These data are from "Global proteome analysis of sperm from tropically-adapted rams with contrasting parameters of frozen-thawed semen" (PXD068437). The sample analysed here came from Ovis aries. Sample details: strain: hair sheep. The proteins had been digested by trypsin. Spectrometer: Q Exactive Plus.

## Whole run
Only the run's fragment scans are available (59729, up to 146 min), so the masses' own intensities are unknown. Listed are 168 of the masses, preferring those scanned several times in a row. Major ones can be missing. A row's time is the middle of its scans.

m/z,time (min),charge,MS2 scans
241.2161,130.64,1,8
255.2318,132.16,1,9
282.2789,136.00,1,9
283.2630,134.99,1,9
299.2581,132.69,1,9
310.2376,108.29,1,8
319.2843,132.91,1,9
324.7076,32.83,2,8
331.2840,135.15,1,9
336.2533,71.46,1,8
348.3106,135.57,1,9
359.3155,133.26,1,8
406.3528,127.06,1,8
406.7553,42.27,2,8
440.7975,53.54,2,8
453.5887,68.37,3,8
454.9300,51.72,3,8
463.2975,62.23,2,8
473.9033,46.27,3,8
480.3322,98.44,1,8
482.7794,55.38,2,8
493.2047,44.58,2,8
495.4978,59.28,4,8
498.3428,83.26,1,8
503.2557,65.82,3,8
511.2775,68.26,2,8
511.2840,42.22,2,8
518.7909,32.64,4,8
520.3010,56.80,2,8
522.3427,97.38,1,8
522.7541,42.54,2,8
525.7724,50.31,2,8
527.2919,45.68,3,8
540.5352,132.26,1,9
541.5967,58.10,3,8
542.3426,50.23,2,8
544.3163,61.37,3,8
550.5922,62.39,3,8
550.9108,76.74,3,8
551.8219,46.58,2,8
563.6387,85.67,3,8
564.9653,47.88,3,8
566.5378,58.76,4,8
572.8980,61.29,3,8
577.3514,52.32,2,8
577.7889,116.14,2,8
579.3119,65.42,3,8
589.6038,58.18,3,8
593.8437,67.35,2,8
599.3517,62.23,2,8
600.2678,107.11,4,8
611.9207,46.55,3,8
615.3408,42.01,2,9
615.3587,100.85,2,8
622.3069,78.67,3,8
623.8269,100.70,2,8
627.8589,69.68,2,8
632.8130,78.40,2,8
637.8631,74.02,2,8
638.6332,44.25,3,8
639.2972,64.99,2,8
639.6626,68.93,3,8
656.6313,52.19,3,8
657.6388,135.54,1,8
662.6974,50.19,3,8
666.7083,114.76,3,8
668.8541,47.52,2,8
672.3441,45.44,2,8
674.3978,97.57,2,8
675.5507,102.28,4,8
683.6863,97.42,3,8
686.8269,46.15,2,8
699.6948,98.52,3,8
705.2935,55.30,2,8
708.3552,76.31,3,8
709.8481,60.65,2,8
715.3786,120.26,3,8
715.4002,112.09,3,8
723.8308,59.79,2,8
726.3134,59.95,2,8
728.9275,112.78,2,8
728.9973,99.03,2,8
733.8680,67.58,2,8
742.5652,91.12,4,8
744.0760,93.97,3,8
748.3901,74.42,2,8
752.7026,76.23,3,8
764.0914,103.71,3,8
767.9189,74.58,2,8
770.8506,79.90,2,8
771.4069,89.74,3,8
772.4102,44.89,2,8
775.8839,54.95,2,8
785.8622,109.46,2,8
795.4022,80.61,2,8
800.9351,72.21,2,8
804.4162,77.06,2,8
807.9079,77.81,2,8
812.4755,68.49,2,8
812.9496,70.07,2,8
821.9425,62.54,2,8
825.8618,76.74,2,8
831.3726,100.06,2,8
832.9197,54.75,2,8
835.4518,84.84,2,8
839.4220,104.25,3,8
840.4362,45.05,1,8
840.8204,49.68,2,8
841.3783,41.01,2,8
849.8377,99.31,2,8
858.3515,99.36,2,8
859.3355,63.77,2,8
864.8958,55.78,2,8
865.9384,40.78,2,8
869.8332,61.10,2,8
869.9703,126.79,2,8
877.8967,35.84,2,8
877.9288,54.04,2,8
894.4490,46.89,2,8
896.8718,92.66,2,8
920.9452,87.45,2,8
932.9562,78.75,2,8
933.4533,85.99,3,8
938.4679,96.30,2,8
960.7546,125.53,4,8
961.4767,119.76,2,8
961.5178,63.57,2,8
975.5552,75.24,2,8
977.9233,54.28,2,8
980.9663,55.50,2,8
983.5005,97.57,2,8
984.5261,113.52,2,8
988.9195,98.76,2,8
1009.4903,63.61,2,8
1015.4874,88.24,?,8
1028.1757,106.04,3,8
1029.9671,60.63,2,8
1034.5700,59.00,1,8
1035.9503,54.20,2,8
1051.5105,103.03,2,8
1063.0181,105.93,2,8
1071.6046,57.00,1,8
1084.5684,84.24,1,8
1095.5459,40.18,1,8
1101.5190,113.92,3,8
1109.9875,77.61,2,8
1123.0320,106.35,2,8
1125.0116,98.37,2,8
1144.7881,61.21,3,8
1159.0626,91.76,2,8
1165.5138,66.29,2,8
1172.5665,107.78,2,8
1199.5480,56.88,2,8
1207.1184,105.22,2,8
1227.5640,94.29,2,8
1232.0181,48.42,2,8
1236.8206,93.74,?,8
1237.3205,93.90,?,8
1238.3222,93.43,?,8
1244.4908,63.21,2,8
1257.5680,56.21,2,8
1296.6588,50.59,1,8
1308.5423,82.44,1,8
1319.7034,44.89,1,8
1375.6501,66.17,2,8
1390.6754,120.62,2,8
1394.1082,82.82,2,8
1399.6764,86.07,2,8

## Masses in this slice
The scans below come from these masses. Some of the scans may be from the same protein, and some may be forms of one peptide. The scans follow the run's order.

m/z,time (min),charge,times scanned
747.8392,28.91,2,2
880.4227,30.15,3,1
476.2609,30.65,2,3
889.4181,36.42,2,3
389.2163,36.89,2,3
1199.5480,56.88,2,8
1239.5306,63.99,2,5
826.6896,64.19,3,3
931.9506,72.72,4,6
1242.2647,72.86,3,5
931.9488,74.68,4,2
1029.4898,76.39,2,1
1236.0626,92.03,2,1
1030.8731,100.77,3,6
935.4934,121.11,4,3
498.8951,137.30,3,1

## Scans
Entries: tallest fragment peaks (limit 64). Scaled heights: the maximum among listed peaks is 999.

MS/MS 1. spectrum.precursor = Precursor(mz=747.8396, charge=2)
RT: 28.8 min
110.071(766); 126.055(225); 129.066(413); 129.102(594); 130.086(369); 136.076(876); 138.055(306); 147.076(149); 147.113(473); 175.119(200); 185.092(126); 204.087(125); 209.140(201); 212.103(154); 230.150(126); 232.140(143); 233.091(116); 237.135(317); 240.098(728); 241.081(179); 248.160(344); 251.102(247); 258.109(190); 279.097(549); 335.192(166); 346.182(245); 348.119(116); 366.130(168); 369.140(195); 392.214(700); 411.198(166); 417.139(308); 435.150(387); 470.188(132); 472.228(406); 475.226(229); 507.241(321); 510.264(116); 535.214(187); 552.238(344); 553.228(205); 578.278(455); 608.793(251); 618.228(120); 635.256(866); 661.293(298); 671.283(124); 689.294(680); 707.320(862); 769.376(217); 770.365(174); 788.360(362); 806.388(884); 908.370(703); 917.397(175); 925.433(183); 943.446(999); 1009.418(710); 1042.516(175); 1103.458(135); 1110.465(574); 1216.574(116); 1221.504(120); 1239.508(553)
Fragment ions:
y1	147.113
y2	248.160
y3	335.192
y4	392.214
y5	507.241
y6	578.278
y7	707.320
y8	806.388
y9	943.446
y9(2+)	472.228
y10	1042.516
y12	1216.574
y12(2+)	608.793
b2	279.097
b3	366.130
b6	689.294
b7	788.360
b8	917.397
b10	1103.458
y1-H2O	129.102
y1-NH3	130.086
y2-H2O	230.150
y9-H2O	925.433
b3-H2O	348.119
b4-H2O	435.150
b6-H2O	671.283
a2	251.102
a6	661.293
int(VH-CO)	209.140
int(VH)	237.135
int(SSVH)	411.198
imm(H)	110.071
imm(Y)	136.076
Putative peptide: YDSSVHVEADGSTK
Confidence: high

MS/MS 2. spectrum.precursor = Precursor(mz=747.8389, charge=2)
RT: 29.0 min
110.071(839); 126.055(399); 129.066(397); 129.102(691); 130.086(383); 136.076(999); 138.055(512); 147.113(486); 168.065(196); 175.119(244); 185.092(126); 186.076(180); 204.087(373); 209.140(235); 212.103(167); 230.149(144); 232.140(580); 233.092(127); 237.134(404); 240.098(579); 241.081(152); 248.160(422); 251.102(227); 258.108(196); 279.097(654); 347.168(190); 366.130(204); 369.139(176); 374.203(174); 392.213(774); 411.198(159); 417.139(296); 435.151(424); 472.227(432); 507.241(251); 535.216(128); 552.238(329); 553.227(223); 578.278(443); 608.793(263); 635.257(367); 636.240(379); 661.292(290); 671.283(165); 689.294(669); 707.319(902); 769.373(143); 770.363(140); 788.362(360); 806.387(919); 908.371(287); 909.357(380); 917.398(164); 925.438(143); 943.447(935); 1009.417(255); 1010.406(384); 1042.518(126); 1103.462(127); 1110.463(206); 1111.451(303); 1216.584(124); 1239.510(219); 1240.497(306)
The same precursor as scan 1 and at about the same time. Shared peaks include scan 1's y6, y7, y8, y9, y9(2+), y10, y12 and y12(2+).
Fragment ions:
y1	147.113
y2	248.160
y4	392.213
y5	507.241
y6	578.278
y7	707.319
y8	806.387
y9	943.447
y9(2+)	472.227
y10	1042.518
y12	1216.584
y12(2+)	608.793
b2	279.097
b3	366.130
b6	689.294
b7	788.362
b8	917.398
b10	1103.462
y1-H2O	129.102
y1-NH3	130.086
y2-H2O	230.149
y4-H2O	374.203
y9-H2O	925.438
b4-H2O	435.151
b6-H2O	671.283
a2	251.102
a6	661.292
int(VH-CO)	209.140
int(VH)	237.134
int(SSVH)	411.198
imm(H)	110.071
imm(Y)	136.076
Putative peptide: YDSSVHVEADGSTK
Confidence: high

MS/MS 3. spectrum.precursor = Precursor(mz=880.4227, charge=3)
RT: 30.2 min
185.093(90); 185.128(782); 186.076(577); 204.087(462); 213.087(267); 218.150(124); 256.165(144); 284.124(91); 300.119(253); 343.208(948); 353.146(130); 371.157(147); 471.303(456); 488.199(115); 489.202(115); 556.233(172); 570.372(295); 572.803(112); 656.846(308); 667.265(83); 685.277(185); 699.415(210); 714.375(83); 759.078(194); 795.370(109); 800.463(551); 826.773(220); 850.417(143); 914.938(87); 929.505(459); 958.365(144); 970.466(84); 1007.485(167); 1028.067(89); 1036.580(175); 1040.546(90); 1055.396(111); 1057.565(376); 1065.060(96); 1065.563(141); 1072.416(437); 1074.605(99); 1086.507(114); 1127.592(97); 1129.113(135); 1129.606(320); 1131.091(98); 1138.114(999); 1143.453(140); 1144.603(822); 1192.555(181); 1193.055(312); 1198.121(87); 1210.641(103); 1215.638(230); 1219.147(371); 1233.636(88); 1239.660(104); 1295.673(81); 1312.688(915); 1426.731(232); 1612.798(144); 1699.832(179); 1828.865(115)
Fragment ions:
y3	343.208
y4	471.303
y5	570.372
y6	699.415
y7	800.463
y8	929.505
y9	1057.565
y10	1144.603
y10(2+)	572.803
y11	1215.638
y12	1312.688
y12(2+)	656.846
y13	1426.731
y15	1612.798
y16	1699.832
y16(2+)	850.417
y17	1828.865
y17(2+)	914.938
y19(2+)	1007.485
y21(2+)	1086.507
y23(2+)	1192.555
y23(3+)	795.370
b2	185.128
b3	256.165
y9-NH3	1040.546
int(PD-CO)	185.093
int(PD)	213.087
int(APD)	284.124
int(PDS)	300.119
int(APDS)	371.157
int(QETE)	488.199
int(PDSAGQ)	556.233
y23(2+) isotope	1193.055
Putative peptide: ALAPDSAGQESGENPASQETEVKPAR
Confidence: high

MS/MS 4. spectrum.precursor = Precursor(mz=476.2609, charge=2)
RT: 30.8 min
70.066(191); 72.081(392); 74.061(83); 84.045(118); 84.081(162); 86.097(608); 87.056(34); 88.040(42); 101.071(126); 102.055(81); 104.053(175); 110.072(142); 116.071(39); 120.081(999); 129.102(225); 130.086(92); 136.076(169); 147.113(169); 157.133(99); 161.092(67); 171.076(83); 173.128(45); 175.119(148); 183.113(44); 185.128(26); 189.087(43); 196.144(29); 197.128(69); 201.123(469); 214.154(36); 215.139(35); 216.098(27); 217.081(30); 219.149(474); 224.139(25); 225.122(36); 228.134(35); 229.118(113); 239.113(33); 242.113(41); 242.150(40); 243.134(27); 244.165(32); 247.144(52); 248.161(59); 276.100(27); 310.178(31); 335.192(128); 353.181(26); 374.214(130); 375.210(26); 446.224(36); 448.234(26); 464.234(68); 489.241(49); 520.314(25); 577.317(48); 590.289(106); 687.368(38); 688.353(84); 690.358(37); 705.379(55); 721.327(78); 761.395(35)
Fragment ions:
y1	147.113
y2	248.161
y3	335.192
y4	464.234
y5	577.317
y6	705.379
b2	247.144
y1-H2O	129.102
y1-NH3	130.086
y4-H2O	446.224
y6-H2O	687.368
y6-NH3	688.353
a2	219.149
int(ST-CO)	161.092
int(ST-H2O)	171.076
int(ST)	189.087
int(QL-CO)	214.154
int(LE-CO)	215.139
int(ES)	217.081
int(LE-H2O)	225.122
int(VQ)	228.134
int(QL)	242.150
int(LE)	243.134
imm(V)	72.081
imm(T)	74.061
imm(E-H2O)	84.045
imm(K-NH3)	84.081
imm(L/I)	86.097
imm(Q)	101.071
imm(E)	102.055
imm(F)	120.081
Putative peptide: FVQLESTK
Confidence: high

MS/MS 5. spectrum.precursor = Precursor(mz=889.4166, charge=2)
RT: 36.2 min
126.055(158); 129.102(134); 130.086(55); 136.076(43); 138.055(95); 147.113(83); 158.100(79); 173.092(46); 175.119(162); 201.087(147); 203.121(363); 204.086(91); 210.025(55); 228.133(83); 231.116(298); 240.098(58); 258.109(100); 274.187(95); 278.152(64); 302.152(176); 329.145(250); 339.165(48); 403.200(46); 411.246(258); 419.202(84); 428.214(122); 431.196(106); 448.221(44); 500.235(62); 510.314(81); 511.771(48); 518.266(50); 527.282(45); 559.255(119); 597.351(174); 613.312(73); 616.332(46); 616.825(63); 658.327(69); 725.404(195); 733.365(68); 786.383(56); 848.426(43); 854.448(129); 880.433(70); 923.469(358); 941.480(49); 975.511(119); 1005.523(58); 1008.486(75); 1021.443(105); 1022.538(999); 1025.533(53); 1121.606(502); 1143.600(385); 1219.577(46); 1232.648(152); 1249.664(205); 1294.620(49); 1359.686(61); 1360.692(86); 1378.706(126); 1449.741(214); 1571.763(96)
Fragment ions:
y1	175.119
y2	274.187
y3	411.246
y4	510.314
y5	597.351
y6	725.404
y7	854.448
y8	1021.443
y10	1219.577
b2	231.116
b3	302.152
b4	431.196
b5	559.255
b6	658.327
y8-H3PO4	923.469
y9-H3PO4	1022.538
y9-H3PO4(2+)	511.771
y10-H3PO4	1121.606
y11-H3PO4	1249.664
y12-H3PO4	1378.706
y13-H3PO4	1449.741
a2	203.121
a4	403.200
int(AE-CO)	173.092
int(AE)	201.087
int(QV)	228.133
int(EQ-H2O)	240.098
int(EQ)	258.109
int(AEQ)	329.145
int(VAEQ)	428.214
Putative peptide: MVAEQVVS(+79.97)EQSVHVR
Confidence: high

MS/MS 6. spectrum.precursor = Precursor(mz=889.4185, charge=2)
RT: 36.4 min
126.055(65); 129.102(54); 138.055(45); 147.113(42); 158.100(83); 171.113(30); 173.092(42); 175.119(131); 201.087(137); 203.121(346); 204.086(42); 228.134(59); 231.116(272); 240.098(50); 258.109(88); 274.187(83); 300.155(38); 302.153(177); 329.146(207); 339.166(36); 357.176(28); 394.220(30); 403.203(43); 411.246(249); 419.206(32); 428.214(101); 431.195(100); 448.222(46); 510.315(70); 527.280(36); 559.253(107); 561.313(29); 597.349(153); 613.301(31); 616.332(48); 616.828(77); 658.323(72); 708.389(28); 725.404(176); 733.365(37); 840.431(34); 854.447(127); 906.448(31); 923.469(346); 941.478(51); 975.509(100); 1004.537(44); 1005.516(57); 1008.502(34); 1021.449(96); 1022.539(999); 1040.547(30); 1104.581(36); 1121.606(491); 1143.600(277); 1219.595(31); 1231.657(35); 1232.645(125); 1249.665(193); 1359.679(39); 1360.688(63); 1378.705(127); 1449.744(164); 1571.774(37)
The same precursor as scan 5 and at about the same time. Recurring here: that scan's y1, y2, y3, y4, y5, y6, y7 and y8.
Fragment ions:
y1	175.119
y2	274.187
y3	411.246
y4	510.315
y5	597.349
y6	725.404
y7	854.447
y8	1021.449
b2	231.116
b3	302.153
b4	431.195
b5	559.253
b6	658.323
y3-NH3	394.220
y8-H3PO4	923.469
y9-H3PO4	1022.539
y10-H3PO4	1121.606
y11-H3PO4	1249.665
y12-H3PO4	1378.705
y13-H3PO4	1449.744
a2	203.121
a4	403.203
precursor-H3PO4(2+)	840.431
int(VA)	171.113
int(AE-CO)	173.092
int(AE)	201.087
int(QV)	228.134
int(EQ-H2O)	240.098
int(EQ)	258.109
int(VAE)	300.155
int(AEQ)	329.146
int(EQV-H2O)	339.166
int(EQV)	357.176
int(VAEQ)	428.214
Putative peptide: MVAEQVVS(+79.97)EQSVHVR
Confidence: high

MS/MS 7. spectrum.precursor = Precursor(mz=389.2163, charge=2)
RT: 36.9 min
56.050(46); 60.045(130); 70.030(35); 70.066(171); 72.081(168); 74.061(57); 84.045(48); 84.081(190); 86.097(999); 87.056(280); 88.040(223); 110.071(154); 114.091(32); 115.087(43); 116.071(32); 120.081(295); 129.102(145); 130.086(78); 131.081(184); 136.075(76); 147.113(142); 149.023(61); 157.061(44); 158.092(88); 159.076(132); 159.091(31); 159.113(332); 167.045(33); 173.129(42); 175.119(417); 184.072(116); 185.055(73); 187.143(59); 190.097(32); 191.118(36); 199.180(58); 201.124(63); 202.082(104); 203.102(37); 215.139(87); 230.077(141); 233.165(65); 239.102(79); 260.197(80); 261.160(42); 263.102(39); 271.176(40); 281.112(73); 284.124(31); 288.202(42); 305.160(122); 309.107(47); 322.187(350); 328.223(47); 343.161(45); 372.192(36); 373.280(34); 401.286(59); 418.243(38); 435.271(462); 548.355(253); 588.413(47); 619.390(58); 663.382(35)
Fragment ions: nothing assigned
Putative peptide: not identified

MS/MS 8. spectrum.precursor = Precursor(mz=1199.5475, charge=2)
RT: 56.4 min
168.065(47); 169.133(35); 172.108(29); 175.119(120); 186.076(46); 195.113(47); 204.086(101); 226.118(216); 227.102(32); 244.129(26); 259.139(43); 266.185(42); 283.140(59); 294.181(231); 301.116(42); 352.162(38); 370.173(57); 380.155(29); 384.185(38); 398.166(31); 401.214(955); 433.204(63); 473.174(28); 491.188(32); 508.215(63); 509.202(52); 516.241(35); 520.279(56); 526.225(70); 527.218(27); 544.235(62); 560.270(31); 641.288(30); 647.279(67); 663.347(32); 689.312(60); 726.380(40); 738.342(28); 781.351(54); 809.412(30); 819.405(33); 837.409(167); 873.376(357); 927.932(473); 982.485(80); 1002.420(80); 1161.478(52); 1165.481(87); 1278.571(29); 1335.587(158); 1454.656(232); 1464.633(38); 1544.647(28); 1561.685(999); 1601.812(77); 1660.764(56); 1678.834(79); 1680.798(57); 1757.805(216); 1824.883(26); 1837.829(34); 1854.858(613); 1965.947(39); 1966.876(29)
Fragment ions:
y1	175.119
y3	401.214
y4	516.241
y5	647.279
y7	873.376
y8	1002.420
y9	1165.481
y10	1278.571
y11	1335.587
y12	1464.633
y13	1561.685
y13(2+)	781.351
y14	1660.764
y15	1757.805
y16	1854.858
y16(2+)	927.932
b6	544.235
b7	641.288
b8	738.342
b9	837.409
y3-NH3	384.185
y13-NH3	1544.647
y16-NH3	1837.829
b4-H2O	301.116
b5-H2O	398.166
b6-H2O	526.225
b9-H2O	819.405
a9	809.412
int(PP)	195.113
int(PQ)	226.118
int(PE)	227.102
int(GPQ)	283.140
int(PPV)	294.181
int(SGPQ)	370.173
int(PPVPE)	520.279
int(PEGLY)	560.270
int(PEGLYE)	689.312
Putative peptide: SSSGPQPPVPEGLYEPEMDPER
Confidence: high

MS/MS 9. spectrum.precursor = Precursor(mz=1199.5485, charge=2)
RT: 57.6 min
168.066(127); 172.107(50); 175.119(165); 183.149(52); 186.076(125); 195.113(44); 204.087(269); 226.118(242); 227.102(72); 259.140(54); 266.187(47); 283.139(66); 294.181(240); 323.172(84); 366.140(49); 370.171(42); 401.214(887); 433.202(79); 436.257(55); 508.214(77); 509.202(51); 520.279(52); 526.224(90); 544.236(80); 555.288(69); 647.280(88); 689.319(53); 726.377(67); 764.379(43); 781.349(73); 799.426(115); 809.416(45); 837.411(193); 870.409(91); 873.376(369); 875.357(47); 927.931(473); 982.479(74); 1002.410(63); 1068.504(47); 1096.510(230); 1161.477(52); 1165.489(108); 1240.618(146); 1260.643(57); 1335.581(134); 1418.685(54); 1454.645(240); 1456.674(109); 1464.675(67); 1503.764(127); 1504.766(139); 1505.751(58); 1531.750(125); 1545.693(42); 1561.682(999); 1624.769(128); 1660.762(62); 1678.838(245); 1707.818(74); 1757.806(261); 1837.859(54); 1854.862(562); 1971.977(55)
Same precursor as scan 8. Shared peaks include scan 8's y9, y11, y13, y13(2+), y14, y15, y16 and y16(2+).
Fragment ions:
y1	175.119
y3	401.214
y5	647.280
y7	873.376
y8	1002.410
y9	1165.489
y11	1335.581
y13	1561.682
y13(2+)	781.349
y14	1660.762
y15	1757.806
y16	1854.862
y16(2+)	927.931
b6	544.236
b9	837.411
b6-H2O	526.224
a9	809.416
int(PP)	195.113
int(PQ)	226.118
int(PE)	227.102
int(GPQ)	283.139
int(PPV)	294.181
int(PQP)	323.172
int(SGPQ)	370.171
int(PPVPE)	520.279
Putative peptide: SSSGPQPPVPEGLYEPEMDPER
Confidence: high

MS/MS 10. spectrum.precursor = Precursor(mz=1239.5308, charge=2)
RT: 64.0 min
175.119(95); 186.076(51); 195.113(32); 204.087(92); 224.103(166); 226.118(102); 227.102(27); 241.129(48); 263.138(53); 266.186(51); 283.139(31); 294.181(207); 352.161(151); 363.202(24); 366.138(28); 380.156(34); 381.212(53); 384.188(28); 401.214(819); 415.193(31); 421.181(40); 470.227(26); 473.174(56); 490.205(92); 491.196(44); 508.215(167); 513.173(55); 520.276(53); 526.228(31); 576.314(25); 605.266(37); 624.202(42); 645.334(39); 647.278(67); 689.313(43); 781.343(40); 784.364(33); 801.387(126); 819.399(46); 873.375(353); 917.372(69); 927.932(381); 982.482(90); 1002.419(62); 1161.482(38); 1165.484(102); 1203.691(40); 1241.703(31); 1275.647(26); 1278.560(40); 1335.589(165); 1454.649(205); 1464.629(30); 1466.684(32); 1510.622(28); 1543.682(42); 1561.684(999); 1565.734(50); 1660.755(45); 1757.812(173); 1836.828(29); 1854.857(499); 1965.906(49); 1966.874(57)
Relative to scan 9, this peptide measures about 79.96 Da heavier. The peaks in common include that scan's y9, y11, y13, y13(2+), y14, y15, y16 and y16(2+). Moved by the same mass: that scan's b6 to 624.202, b9 to 917.372.
Fragment ions:
y1	175.119
y3	401.214
y5	647.278
y7	873.375
y8	1002.419
y9	1165.484
y10	1278.560
y11	1335.589
y12	1464.629
y13	1561.684
y13(2+)	781.343
y14	1660.755
y15	1757.812
y16	1854.857
y16(2+)	927.932
b6	624.202
b9	917.372
y3-NH3	384.188
y13-H2O	1543.682
y17-NH3	1965.906
b6-H3PO4	526.228
b9-H3PO4	819.399
int(PP)	195.113
int(PQ)	226.118
int(PE)	227.102
int(GPQ)	283.139
int(PPV)	294.181
int(PPVPE)	520.276
int(PEGLYE)	689.313
Putative peptide: S(+79.97)SSGPQPPVPEGLYEPEMDPER
Confidence: low
Alternatives: SSS(+79.97)GPQPPVPEGLYEPEMDPER - very low; SS(+79.97)SGPQPPVPEGLYEPEMDPER - very low

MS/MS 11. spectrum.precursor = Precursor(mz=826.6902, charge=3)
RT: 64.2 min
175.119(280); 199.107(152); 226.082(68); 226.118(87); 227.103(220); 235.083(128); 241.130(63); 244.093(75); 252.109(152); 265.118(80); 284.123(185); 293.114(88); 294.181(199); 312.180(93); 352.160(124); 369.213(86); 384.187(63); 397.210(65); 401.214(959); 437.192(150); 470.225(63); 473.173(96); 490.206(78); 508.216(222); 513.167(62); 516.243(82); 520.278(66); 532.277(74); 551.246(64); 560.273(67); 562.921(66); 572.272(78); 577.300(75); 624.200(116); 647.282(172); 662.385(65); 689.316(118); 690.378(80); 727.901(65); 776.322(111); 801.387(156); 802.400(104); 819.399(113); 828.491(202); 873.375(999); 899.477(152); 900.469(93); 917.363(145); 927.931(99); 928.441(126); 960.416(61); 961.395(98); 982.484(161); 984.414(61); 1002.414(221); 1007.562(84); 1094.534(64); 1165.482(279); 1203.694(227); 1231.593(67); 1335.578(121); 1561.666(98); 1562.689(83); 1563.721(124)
Fragment ions:
y1	175.119
y3	401.214
y4	516.243
y5	647.282
y6	776.322
y7	873.375
y7(2+)	437.192
y8	1002.414
y9	1165.482
y11	1335.578
y13	1561.666
y16(2+)	927.931
b6	624.200
b9	917.363
y3-NH3	384.187
y8-H2O	984.414
b3-H3PO4	244.093
b9-H3PO4	819.399
int(PE-CO)	199.107
int(PQ)	226.118
int(PE)	227.103
int(YE-CO)	265.118
int(PEG)	284.123
int(YE)	293.114
int(PPV)	294.181
int(PEGL)	397.210
int(PPVPE)	520.278
int(PEGLY)	560.273
int(PPVPEG)	577.300
int(PEGLYE)	689.316
Putative peptide: SSS(+79.97)GPQPPVPEGLYEPEMDPER
Confidence: very low
Alternatives: SS(+79.97)SGPQPPVPEGLYEPEMDPER - very low; S(+79.97)SSGPQPPVPEGLYEPEMDPER - very low

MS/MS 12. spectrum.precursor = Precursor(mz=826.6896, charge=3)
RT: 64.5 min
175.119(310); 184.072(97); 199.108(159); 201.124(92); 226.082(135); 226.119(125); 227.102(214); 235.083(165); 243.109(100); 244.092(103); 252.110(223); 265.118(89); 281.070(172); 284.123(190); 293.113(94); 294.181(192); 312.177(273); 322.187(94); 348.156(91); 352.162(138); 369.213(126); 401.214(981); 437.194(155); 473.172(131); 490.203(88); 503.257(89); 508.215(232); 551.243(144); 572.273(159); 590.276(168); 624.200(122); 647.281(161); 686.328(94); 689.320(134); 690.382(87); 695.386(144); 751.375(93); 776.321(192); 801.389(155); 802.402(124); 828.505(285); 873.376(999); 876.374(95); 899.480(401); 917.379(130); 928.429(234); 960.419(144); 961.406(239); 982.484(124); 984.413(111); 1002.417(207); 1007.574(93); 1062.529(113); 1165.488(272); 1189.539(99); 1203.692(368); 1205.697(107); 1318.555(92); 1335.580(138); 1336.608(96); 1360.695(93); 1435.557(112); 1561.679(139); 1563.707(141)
Fragment ions:
y1	175.119
y3	401.214
y5	647.281
y6	776.321
y7	873.376
y7(2+)	437.194
y8	1002.417
y9	1165.488
y11	1335.580
y13	1561.679
b6	624.200
b9	917.379
y8-H2O	984.413
y11-NH3	1318.555
b3-H3PO4	244.092
int(PEG)	284.123
int(PPV)	294.181
int(PEMD)	473.172
Putative peptide: SSS(+79.97)GPQPPVPEGLYEPEMDPER
Confidence: very low
Alternatives: SS(+79.97)SGPQPPVPEGLYEPEMDPER - very low; S(+79.97)SSGPQPPVPEGLYEPEMDPER - very low

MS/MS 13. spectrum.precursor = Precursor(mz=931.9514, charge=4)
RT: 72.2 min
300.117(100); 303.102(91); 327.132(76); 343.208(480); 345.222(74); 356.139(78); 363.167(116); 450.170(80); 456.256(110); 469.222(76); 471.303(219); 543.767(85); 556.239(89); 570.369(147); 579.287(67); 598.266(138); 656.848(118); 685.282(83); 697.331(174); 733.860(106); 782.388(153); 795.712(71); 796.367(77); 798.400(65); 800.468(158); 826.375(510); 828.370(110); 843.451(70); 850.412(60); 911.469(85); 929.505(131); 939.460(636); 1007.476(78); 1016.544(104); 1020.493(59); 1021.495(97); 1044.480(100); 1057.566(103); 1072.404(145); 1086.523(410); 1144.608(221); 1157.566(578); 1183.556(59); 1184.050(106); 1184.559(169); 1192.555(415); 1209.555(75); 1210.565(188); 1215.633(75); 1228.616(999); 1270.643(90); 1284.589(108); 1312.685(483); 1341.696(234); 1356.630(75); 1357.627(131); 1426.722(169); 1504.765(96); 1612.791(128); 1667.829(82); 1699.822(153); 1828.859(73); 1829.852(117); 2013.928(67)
Relative to scan 3, the neutral mass is about 1085.53 Da heavier. The peaks in common include that scan's y12(2+), y13, y15, y16, y16(2+), y17, y19(2+) and y23(2+). Shifted by that mass: scan 3's b2 to 1270.643 (b11 here), b3 to 1341.696 (b12 here).
Fragment ions:
y3	343.208
y4	471.303
y5	570.369
y7	800.468
y8	929.505
y9	1057.566
y10	1144.608
y11	1215.633
y12	1312.685
y12(2+)	656.848
y13	1426.722
y15	1612.791
y16	1699.822
y16(2+)	850.412
y17	1828.859
y19	2013.928
y19(2+)	1007.476
y23(2+)	1192.555
b3	356.139
b4	469.222
b5	598.266
b6	697.331
b7	826.375
b8	939.460
b9	1086.523
b9(2+)	543.767
b10	1157.566
b10(2+)	579.287
b11	1270.643
b12	1341.696
y8-H2O(2+)	456.256
y23-H2O(2+)	1183.556
y23-NH3(2+)	1184.050
a8	911.469
int(PDS)	300.117
int(PDSAGQ)	556.239
y23-NH3(2+) isotope	1184.559
y17 isotope	1829.852
Putative peptide: SMHLEVEIFALAPDSAGQESGENPASQETEVKPAR
Confidence: high

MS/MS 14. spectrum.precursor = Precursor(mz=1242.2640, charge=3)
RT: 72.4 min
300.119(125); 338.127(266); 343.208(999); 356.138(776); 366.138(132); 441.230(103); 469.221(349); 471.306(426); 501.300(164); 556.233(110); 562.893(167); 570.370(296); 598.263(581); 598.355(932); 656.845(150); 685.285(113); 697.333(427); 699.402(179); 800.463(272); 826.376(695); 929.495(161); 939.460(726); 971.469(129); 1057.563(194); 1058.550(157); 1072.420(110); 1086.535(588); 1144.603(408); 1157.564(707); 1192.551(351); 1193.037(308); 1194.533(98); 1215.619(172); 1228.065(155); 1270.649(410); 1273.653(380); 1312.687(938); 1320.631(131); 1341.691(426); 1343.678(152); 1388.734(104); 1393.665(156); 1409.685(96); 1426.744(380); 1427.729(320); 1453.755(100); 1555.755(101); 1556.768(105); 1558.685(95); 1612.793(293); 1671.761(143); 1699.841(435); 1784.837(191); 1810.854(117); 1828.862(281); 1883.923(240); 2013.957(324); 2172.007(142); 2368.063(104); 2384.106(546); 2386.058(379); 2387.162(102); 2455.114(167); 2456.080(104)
Same neutral mass as scan 13, at another charge and at about the same time. The peaks in common include scan 13's y12, y12(2+), y13, y15, y16, y17, y19 and y23(2+).
Fragment ions:
y3	343.208
y4	471.306
y5	570.370
y6	699.402
y7	800.463
y8	929.495
y9	1057.563
y10	1144.603
y11	1215.619
y12	1312.687
y12(2+)	656.845
y13	1426.744
y14	1555.755
y15	1612.793
y16	1699.841
y17	1828.862
y19	2013.957
y21	2172.007
y23	2384.106
y23(2+)	1192.551
y24	2455.114
y24(2+)	1228.065
y27(2+)	1393.665
b3	356.138
b4	469.221
b5	598.263
b6	697.333
b7	826.376
b8	939.460
b9	1086.535
b10	1157.564
b11	1270.649
b12	1341.691
y13-NH3	1409.685
y17-H2O	1810.854
b3-H2O	338.127
a4	441.230
int(PDS)	300.119
int(PDSAGQ)	556.233
y14 isotope	1556.768
Putative peptide: SMHLEVEIFALAPDSAGQESGENPASQETEVKPAR
Confidence: high

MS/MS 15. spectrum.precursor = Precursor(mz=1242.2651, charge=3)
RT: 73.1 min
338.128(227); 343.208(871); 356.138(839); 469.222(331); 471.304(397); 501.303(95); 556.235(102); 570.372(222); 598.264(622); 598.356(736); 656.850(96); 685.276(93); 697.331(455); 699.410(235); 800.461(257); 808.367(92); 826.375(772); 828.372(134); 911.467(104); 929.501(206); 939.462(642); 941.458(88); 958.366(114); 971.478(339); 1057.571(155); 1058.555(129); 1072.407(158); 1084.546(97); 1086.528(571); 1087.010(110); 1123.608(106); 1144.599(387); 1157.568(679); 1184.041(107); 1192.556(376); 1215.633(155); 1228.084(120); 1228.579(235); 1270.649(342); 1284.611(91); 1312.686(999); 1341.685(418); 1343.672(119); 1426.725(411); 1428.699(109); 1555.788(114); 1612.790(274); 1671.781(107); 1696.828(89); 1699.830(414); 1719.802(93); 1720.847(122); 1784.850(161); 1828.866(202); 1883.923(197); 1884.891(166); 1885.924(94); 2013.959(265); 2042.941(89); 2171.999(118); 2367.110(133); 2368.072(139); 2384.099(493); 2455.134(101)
Same neutral mass as scan 13, in a different charge state. The peaks in common include scan 13's y12, y12(2+), y13, y15, y16, y17, y19 and y23(2+).
Fragment ions:
y3	343.208
y4	471.304
y5	570.372
y6	699.410
y7	800.461
y8	929.501
y9	1057.571
y10	1144.599
y11	1215.633
y12	1312.686
y12(2+)	656.850
y13	1426.725
y14	1555.788
y15	1612.790
y16	1699.830
y17	1828.866
y19	2013.959
y21	2171.999
y23	2384.099
y23(2+)	1192.556
y24	2455.134
y24(2+)	1228.084
y25(2+)	1284.611
b3	356.138
b4	469.222
b5	598.264
b6	697.331
b7	826.375
b8	939.462
b9	1086.528
b10	1157.568
b11	1270.649
b12	1341.685
y23-NH3(2+)	1184.041
b3-H2O	338.128
b7-H2O	808.367
a8	911.467
int(PDSAGQ)	556.235
y24(2+) isotope	1228.579
Putative peptide: SMHLEVEIFALAPDSAGQESGENPASQETEVKPAR
Confidence: high

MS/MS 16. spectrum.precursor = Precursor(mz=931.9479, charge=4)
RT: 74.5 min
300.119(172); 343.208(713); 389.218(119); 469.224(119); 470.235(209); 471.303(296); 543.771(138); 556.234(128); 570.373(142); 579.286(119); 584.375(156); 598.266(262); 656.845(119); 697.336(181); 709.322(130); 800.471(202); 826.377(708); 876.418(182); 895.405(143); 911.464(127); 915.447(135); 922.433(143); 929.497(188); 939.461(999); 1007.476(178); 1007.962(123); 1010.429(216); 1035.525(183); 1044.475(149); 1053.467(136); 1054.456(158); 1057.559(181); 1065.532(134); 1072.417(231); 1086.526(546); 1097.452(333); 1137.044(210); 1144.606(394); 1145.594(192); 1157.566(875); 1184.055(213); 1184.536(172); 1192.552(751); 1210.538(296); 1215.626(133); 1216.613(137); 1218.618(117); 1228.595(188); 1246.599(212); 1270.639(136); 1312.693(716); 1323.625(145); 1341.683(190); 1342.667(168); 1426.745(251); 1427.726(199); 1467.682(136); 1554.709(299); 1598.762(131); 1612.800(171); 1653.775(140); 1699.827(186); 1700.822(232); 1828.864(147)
Same neutral mass as scan 14, at another charge, but 2 min later. The peaks in common include scan 14's y11, y12, y12(2+), y13, y15, y16, y17 and y23(2+).
Fragment ions:
y3	343.208
y4	471.303
y5	570.373
y7	800.471
y8	929.497
y9	1057.559
y10	1144.606
y11	1215.626
y12	1312.693
y12(2+)	656.845
y13	1426.745
y15	1612.800
y16	1699.827
y17	1828.864
y19(2+)	1007.476
y23(2+)	1192.552
b4	469.224
b5	598.266
b6	697.336
b7	826.377
b8	939.461
b8(2+)	470.235
b9	1086.526
b9(2+)	543.771
b10	1157.566
b10(2+)	579.286
b11	1270.639
b12	1341.683
y23-NH3(2+)	1184.055
a8	911.464
int(PDS)	300.119
int(PDSAGQ)	556.234
y16 isotope	1700.822
Putative peptide: SMHLEVEIFALAPDSAGQESGENPASQETEVKPAR
Confidence: high

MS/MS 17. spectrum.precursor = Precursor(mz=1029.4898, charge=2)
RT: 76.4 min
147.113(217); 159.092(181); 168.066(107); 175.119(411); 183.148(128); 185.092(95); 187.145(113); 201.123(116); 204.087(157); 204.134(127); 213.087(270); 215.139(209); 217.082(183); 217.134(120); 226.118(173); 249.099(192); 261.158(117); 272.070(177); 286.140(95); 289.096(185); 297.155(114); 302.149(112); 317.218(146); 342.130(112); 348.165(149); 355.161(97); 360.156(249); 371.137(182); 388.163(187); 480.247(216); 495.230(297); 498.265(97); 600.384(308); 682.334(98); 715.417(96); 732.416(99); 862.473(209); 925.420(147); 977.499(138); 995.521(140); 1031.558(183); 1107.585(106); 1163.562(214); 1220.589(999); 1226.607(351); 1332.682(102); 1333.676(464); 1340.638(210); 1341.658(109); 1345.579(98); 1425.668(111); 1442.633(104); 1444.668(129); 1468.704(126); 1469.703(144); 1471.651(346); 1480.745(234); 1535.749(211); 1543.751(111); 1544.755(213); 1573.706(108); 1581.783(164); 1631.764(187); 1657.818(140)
Fragment ions:
y1	147.113
y4	480.247
y11	1107.585
y15	1535.749
b3	360.156
y8-H2O	862.473
y10-NH3	977.499
a2	217.134
Putative peptide: FPDYPDESLGGSSLIFADK
Confidence: fairly high

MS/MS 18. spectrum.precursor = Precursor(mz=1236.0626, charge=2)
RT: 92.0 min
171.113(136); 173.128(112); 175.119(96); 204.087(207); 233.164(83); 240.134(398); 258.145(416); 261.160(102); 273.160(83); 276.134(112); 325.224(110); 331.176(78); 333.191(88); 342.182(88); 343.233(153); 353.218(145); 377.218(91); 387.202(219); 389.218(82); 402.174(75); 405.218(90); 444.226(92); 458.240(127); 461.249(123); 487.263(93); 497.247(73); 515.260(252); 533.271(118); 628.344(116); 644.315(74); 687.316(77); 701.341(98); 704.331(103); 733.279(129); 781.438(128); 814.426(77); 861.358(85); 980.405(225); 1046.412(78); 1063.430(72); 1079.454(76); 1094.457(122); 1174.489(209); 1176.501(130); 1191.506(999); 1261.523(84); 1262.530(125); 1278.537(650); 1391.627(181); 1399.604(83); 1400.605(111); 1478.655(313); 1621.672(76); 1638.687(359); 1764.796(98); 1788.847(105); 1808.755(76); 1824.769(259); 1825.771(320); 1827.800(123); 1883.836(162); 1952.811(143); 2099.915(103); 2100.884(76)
Fragment ions: nothing assigned
Putative peptide: no confident match

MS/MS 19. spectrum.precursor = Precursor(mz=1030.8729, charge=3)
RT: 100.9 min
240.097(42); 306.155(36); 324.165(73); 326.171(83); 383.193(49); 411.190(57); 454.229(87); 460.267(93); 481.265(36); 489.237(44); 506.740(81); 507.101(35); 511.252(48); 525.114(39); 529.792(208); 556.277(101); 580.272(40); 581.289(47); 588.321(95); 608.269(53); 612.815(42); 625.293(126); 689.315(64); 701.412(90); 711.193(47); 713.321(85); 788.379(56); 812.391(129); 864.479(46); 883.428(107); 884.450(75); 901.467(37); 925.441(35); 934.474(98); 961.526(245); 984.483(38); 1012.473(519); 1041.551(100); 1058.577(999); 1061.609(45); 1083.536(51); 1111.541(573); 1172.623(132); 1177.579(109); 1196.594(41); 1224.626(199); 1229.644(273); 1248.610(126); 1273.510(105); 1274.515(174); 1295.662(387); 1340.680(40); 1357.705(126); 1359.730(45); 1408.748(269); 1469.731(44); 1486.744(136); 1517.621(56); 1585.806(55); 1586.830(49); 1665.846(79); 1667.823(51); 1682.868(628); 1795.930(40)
Fragment ions:
y3	460.267
y4	588.321
y5	701.412
y6	864.479
y7	961.526
y7(2+)	481.265
y8	1058.577
y8(2+)	529.792
y9	1172.623
y10	1229.644
y11	1357.705
y12	1486.744
y13	1585.806
y14	1682.868
y15	1795.930
b3	324.165
b6	713.321
b7	812.391
b8	883.428
b9	1012.473
b9(2+)	506.740
b10	1111.541
b10(2+)	556.277
b11	1224.626
b11(2+)	612.815
b12	1295.662
b13	1408.748
y8-NH3	1041.551
y11-NH3	1340.680
y12-NH3	1469.731
y14-NH3	1665.846
b3-H2O	306.155
a9	984.483
int(PVE)	326.171
int(PVEQ)	454.229
int(PYEV)	489.237
int(PVEQG)	511.252
int(PVEQGN)	625.293
int(PYEVAE)	689.315
Putative peptide: SVHPYEVAEVIALPVEQGNPPYLQWVR
Confidence: high

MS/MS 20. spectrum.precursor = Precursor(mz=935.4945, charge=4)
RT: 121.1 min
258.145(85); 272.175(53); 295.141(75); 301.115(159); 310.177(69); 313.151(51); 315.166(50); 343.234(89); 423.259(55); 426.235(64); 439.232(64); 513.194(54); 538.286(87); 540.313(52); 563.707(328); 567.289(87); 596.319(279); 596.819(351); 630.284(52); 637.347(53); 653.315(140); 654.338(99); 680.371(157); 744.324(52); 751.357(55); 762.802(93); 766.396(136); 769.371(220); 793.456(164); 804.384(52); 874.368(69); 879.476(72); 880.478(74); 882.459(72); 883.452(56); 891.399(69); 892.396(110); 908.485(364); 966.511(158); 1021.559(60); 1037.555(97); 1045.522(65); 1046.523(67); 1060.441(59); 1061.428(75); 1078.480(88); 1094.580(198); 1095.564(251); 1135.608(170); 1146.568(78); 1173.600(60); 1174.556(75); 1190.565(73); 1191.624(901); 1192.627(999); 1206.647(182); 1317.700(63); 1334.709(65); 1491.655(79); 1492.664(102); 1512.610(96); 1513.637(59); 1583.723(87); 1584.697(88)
Fragment ions:
y3	439.232
y4	567.289
y5	680.371
y6	793.456
y7	908.485
y8	1021.559
y9	1135.608
y10	1206.647
y11	1334.709
b3	258.145
Putative peptide: LSGLTTNVVDIILSHHFGQEELQANLDLIQTYR picked at isotope +1
Confidence: fairly high

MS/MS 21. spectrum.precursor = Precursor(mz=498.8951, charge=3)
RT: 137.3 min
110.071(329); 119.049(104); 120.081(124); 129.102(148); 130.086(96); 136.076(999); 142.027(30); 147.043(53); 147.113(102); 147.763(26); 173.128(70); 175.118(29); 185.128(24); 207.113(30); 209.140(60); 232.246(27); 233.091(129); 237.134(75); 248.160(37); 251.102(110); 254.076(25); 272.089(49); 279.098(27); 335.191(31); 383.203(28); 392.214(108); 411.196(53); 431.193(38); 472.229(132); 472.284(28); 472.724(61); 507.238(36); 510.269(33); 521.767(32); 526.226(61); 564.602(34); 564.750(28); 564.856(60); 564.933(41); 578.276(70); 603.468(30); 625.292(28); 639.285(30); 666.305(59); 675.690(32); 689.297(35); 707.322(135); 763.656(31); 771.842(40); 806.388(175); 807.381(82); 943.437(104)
The same neutral mass as scan 2, in a different charge state, but 108 min later. Shared peaks include scan 2's y2, y4, y5, y6, y7, y8, y9 and y9(2+).
Fragment ions:
y1	147.113
y2	248.160
y3	335.191
y4	392.214
y5	507.238
y6	578.276
y7	707.322
y8	806.388
y9	943.437
y9(2+)	472.229
y10(2+)	521.767
y13(2+)	666.305
b2	279.098
b6	689.297
y1-H2O	129.102
y1-NH3	130.086
a2	251.102
int(VH-CO)	209.140
int(VH)	237.134
int(SSVH)	411.196
imm(H)	110.071
imm(Y)	136.076
Putative peptide: YDSSVHVEADGSTK
Confidence: high

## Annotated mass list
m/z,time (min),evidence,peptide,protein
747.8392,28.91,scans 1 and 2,YDSSVHVEADGSTK,CABYR
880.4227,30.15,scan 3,ALAPDSAGQESGENPASQETEVKPAR,CABYR
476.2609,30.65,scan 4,FVQLESTK,CABYR
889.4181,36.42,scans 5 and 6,MVAEQVVS(+79.97)EQSVHVR,CABYR
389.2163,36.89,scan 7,unknown,-
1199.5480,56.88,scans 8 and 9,SSSGPQPPVPEGLYEPEMDPER,CABYR
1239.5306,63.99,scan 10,S(+79.97)SSGPQPPVPEGLYEPEMDPER (site uncertain),CABYR
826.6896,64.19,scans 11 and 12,SSS(+79.97)GPQPPVPEGLYEPEMDPER (site uncertain),CABYR
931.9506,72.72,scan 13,SMHLEVEIFALAPDSAGQESGENPASQETEVKPAR,CABYR
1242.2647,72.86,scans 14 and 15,SMHLEVEIFALAPDSAGQESGENPASQETEVKPAR,CABYR
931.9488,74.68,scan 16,SMHLEVEIFALAPDSAGQESGENPASQETEVKPAR,CABYR
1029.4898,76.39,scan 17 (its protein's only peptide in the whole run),FPDYPDESLGGSSLIFADK,IQCA1L (rests on one peptide)
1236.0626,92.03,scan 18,unknown,-
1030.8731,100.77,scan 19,SVHPYEVAEVIALPVEQGNPPYLQWVR,CUTA
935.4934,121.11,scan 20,LSGLTTNVVDIILSHHFGQEELQANLDLIQTYR picked at isotope +1,NDRG3
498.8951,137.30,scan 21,YDSSVHVEADGSTK,CABYR

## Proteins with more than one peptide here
- Scans 1, 2, 3, 4, 5, 6, 8, 9, 10, 11, 12, 13, 14, 15, 16 and 21: 6 peptides of Calcium binding tyrosine phosphorylation regulated (CABYR, A0AC11CQT3). These scans cover residues 233-247, 357-378, 385-419 and 425-446 of its 454 residues.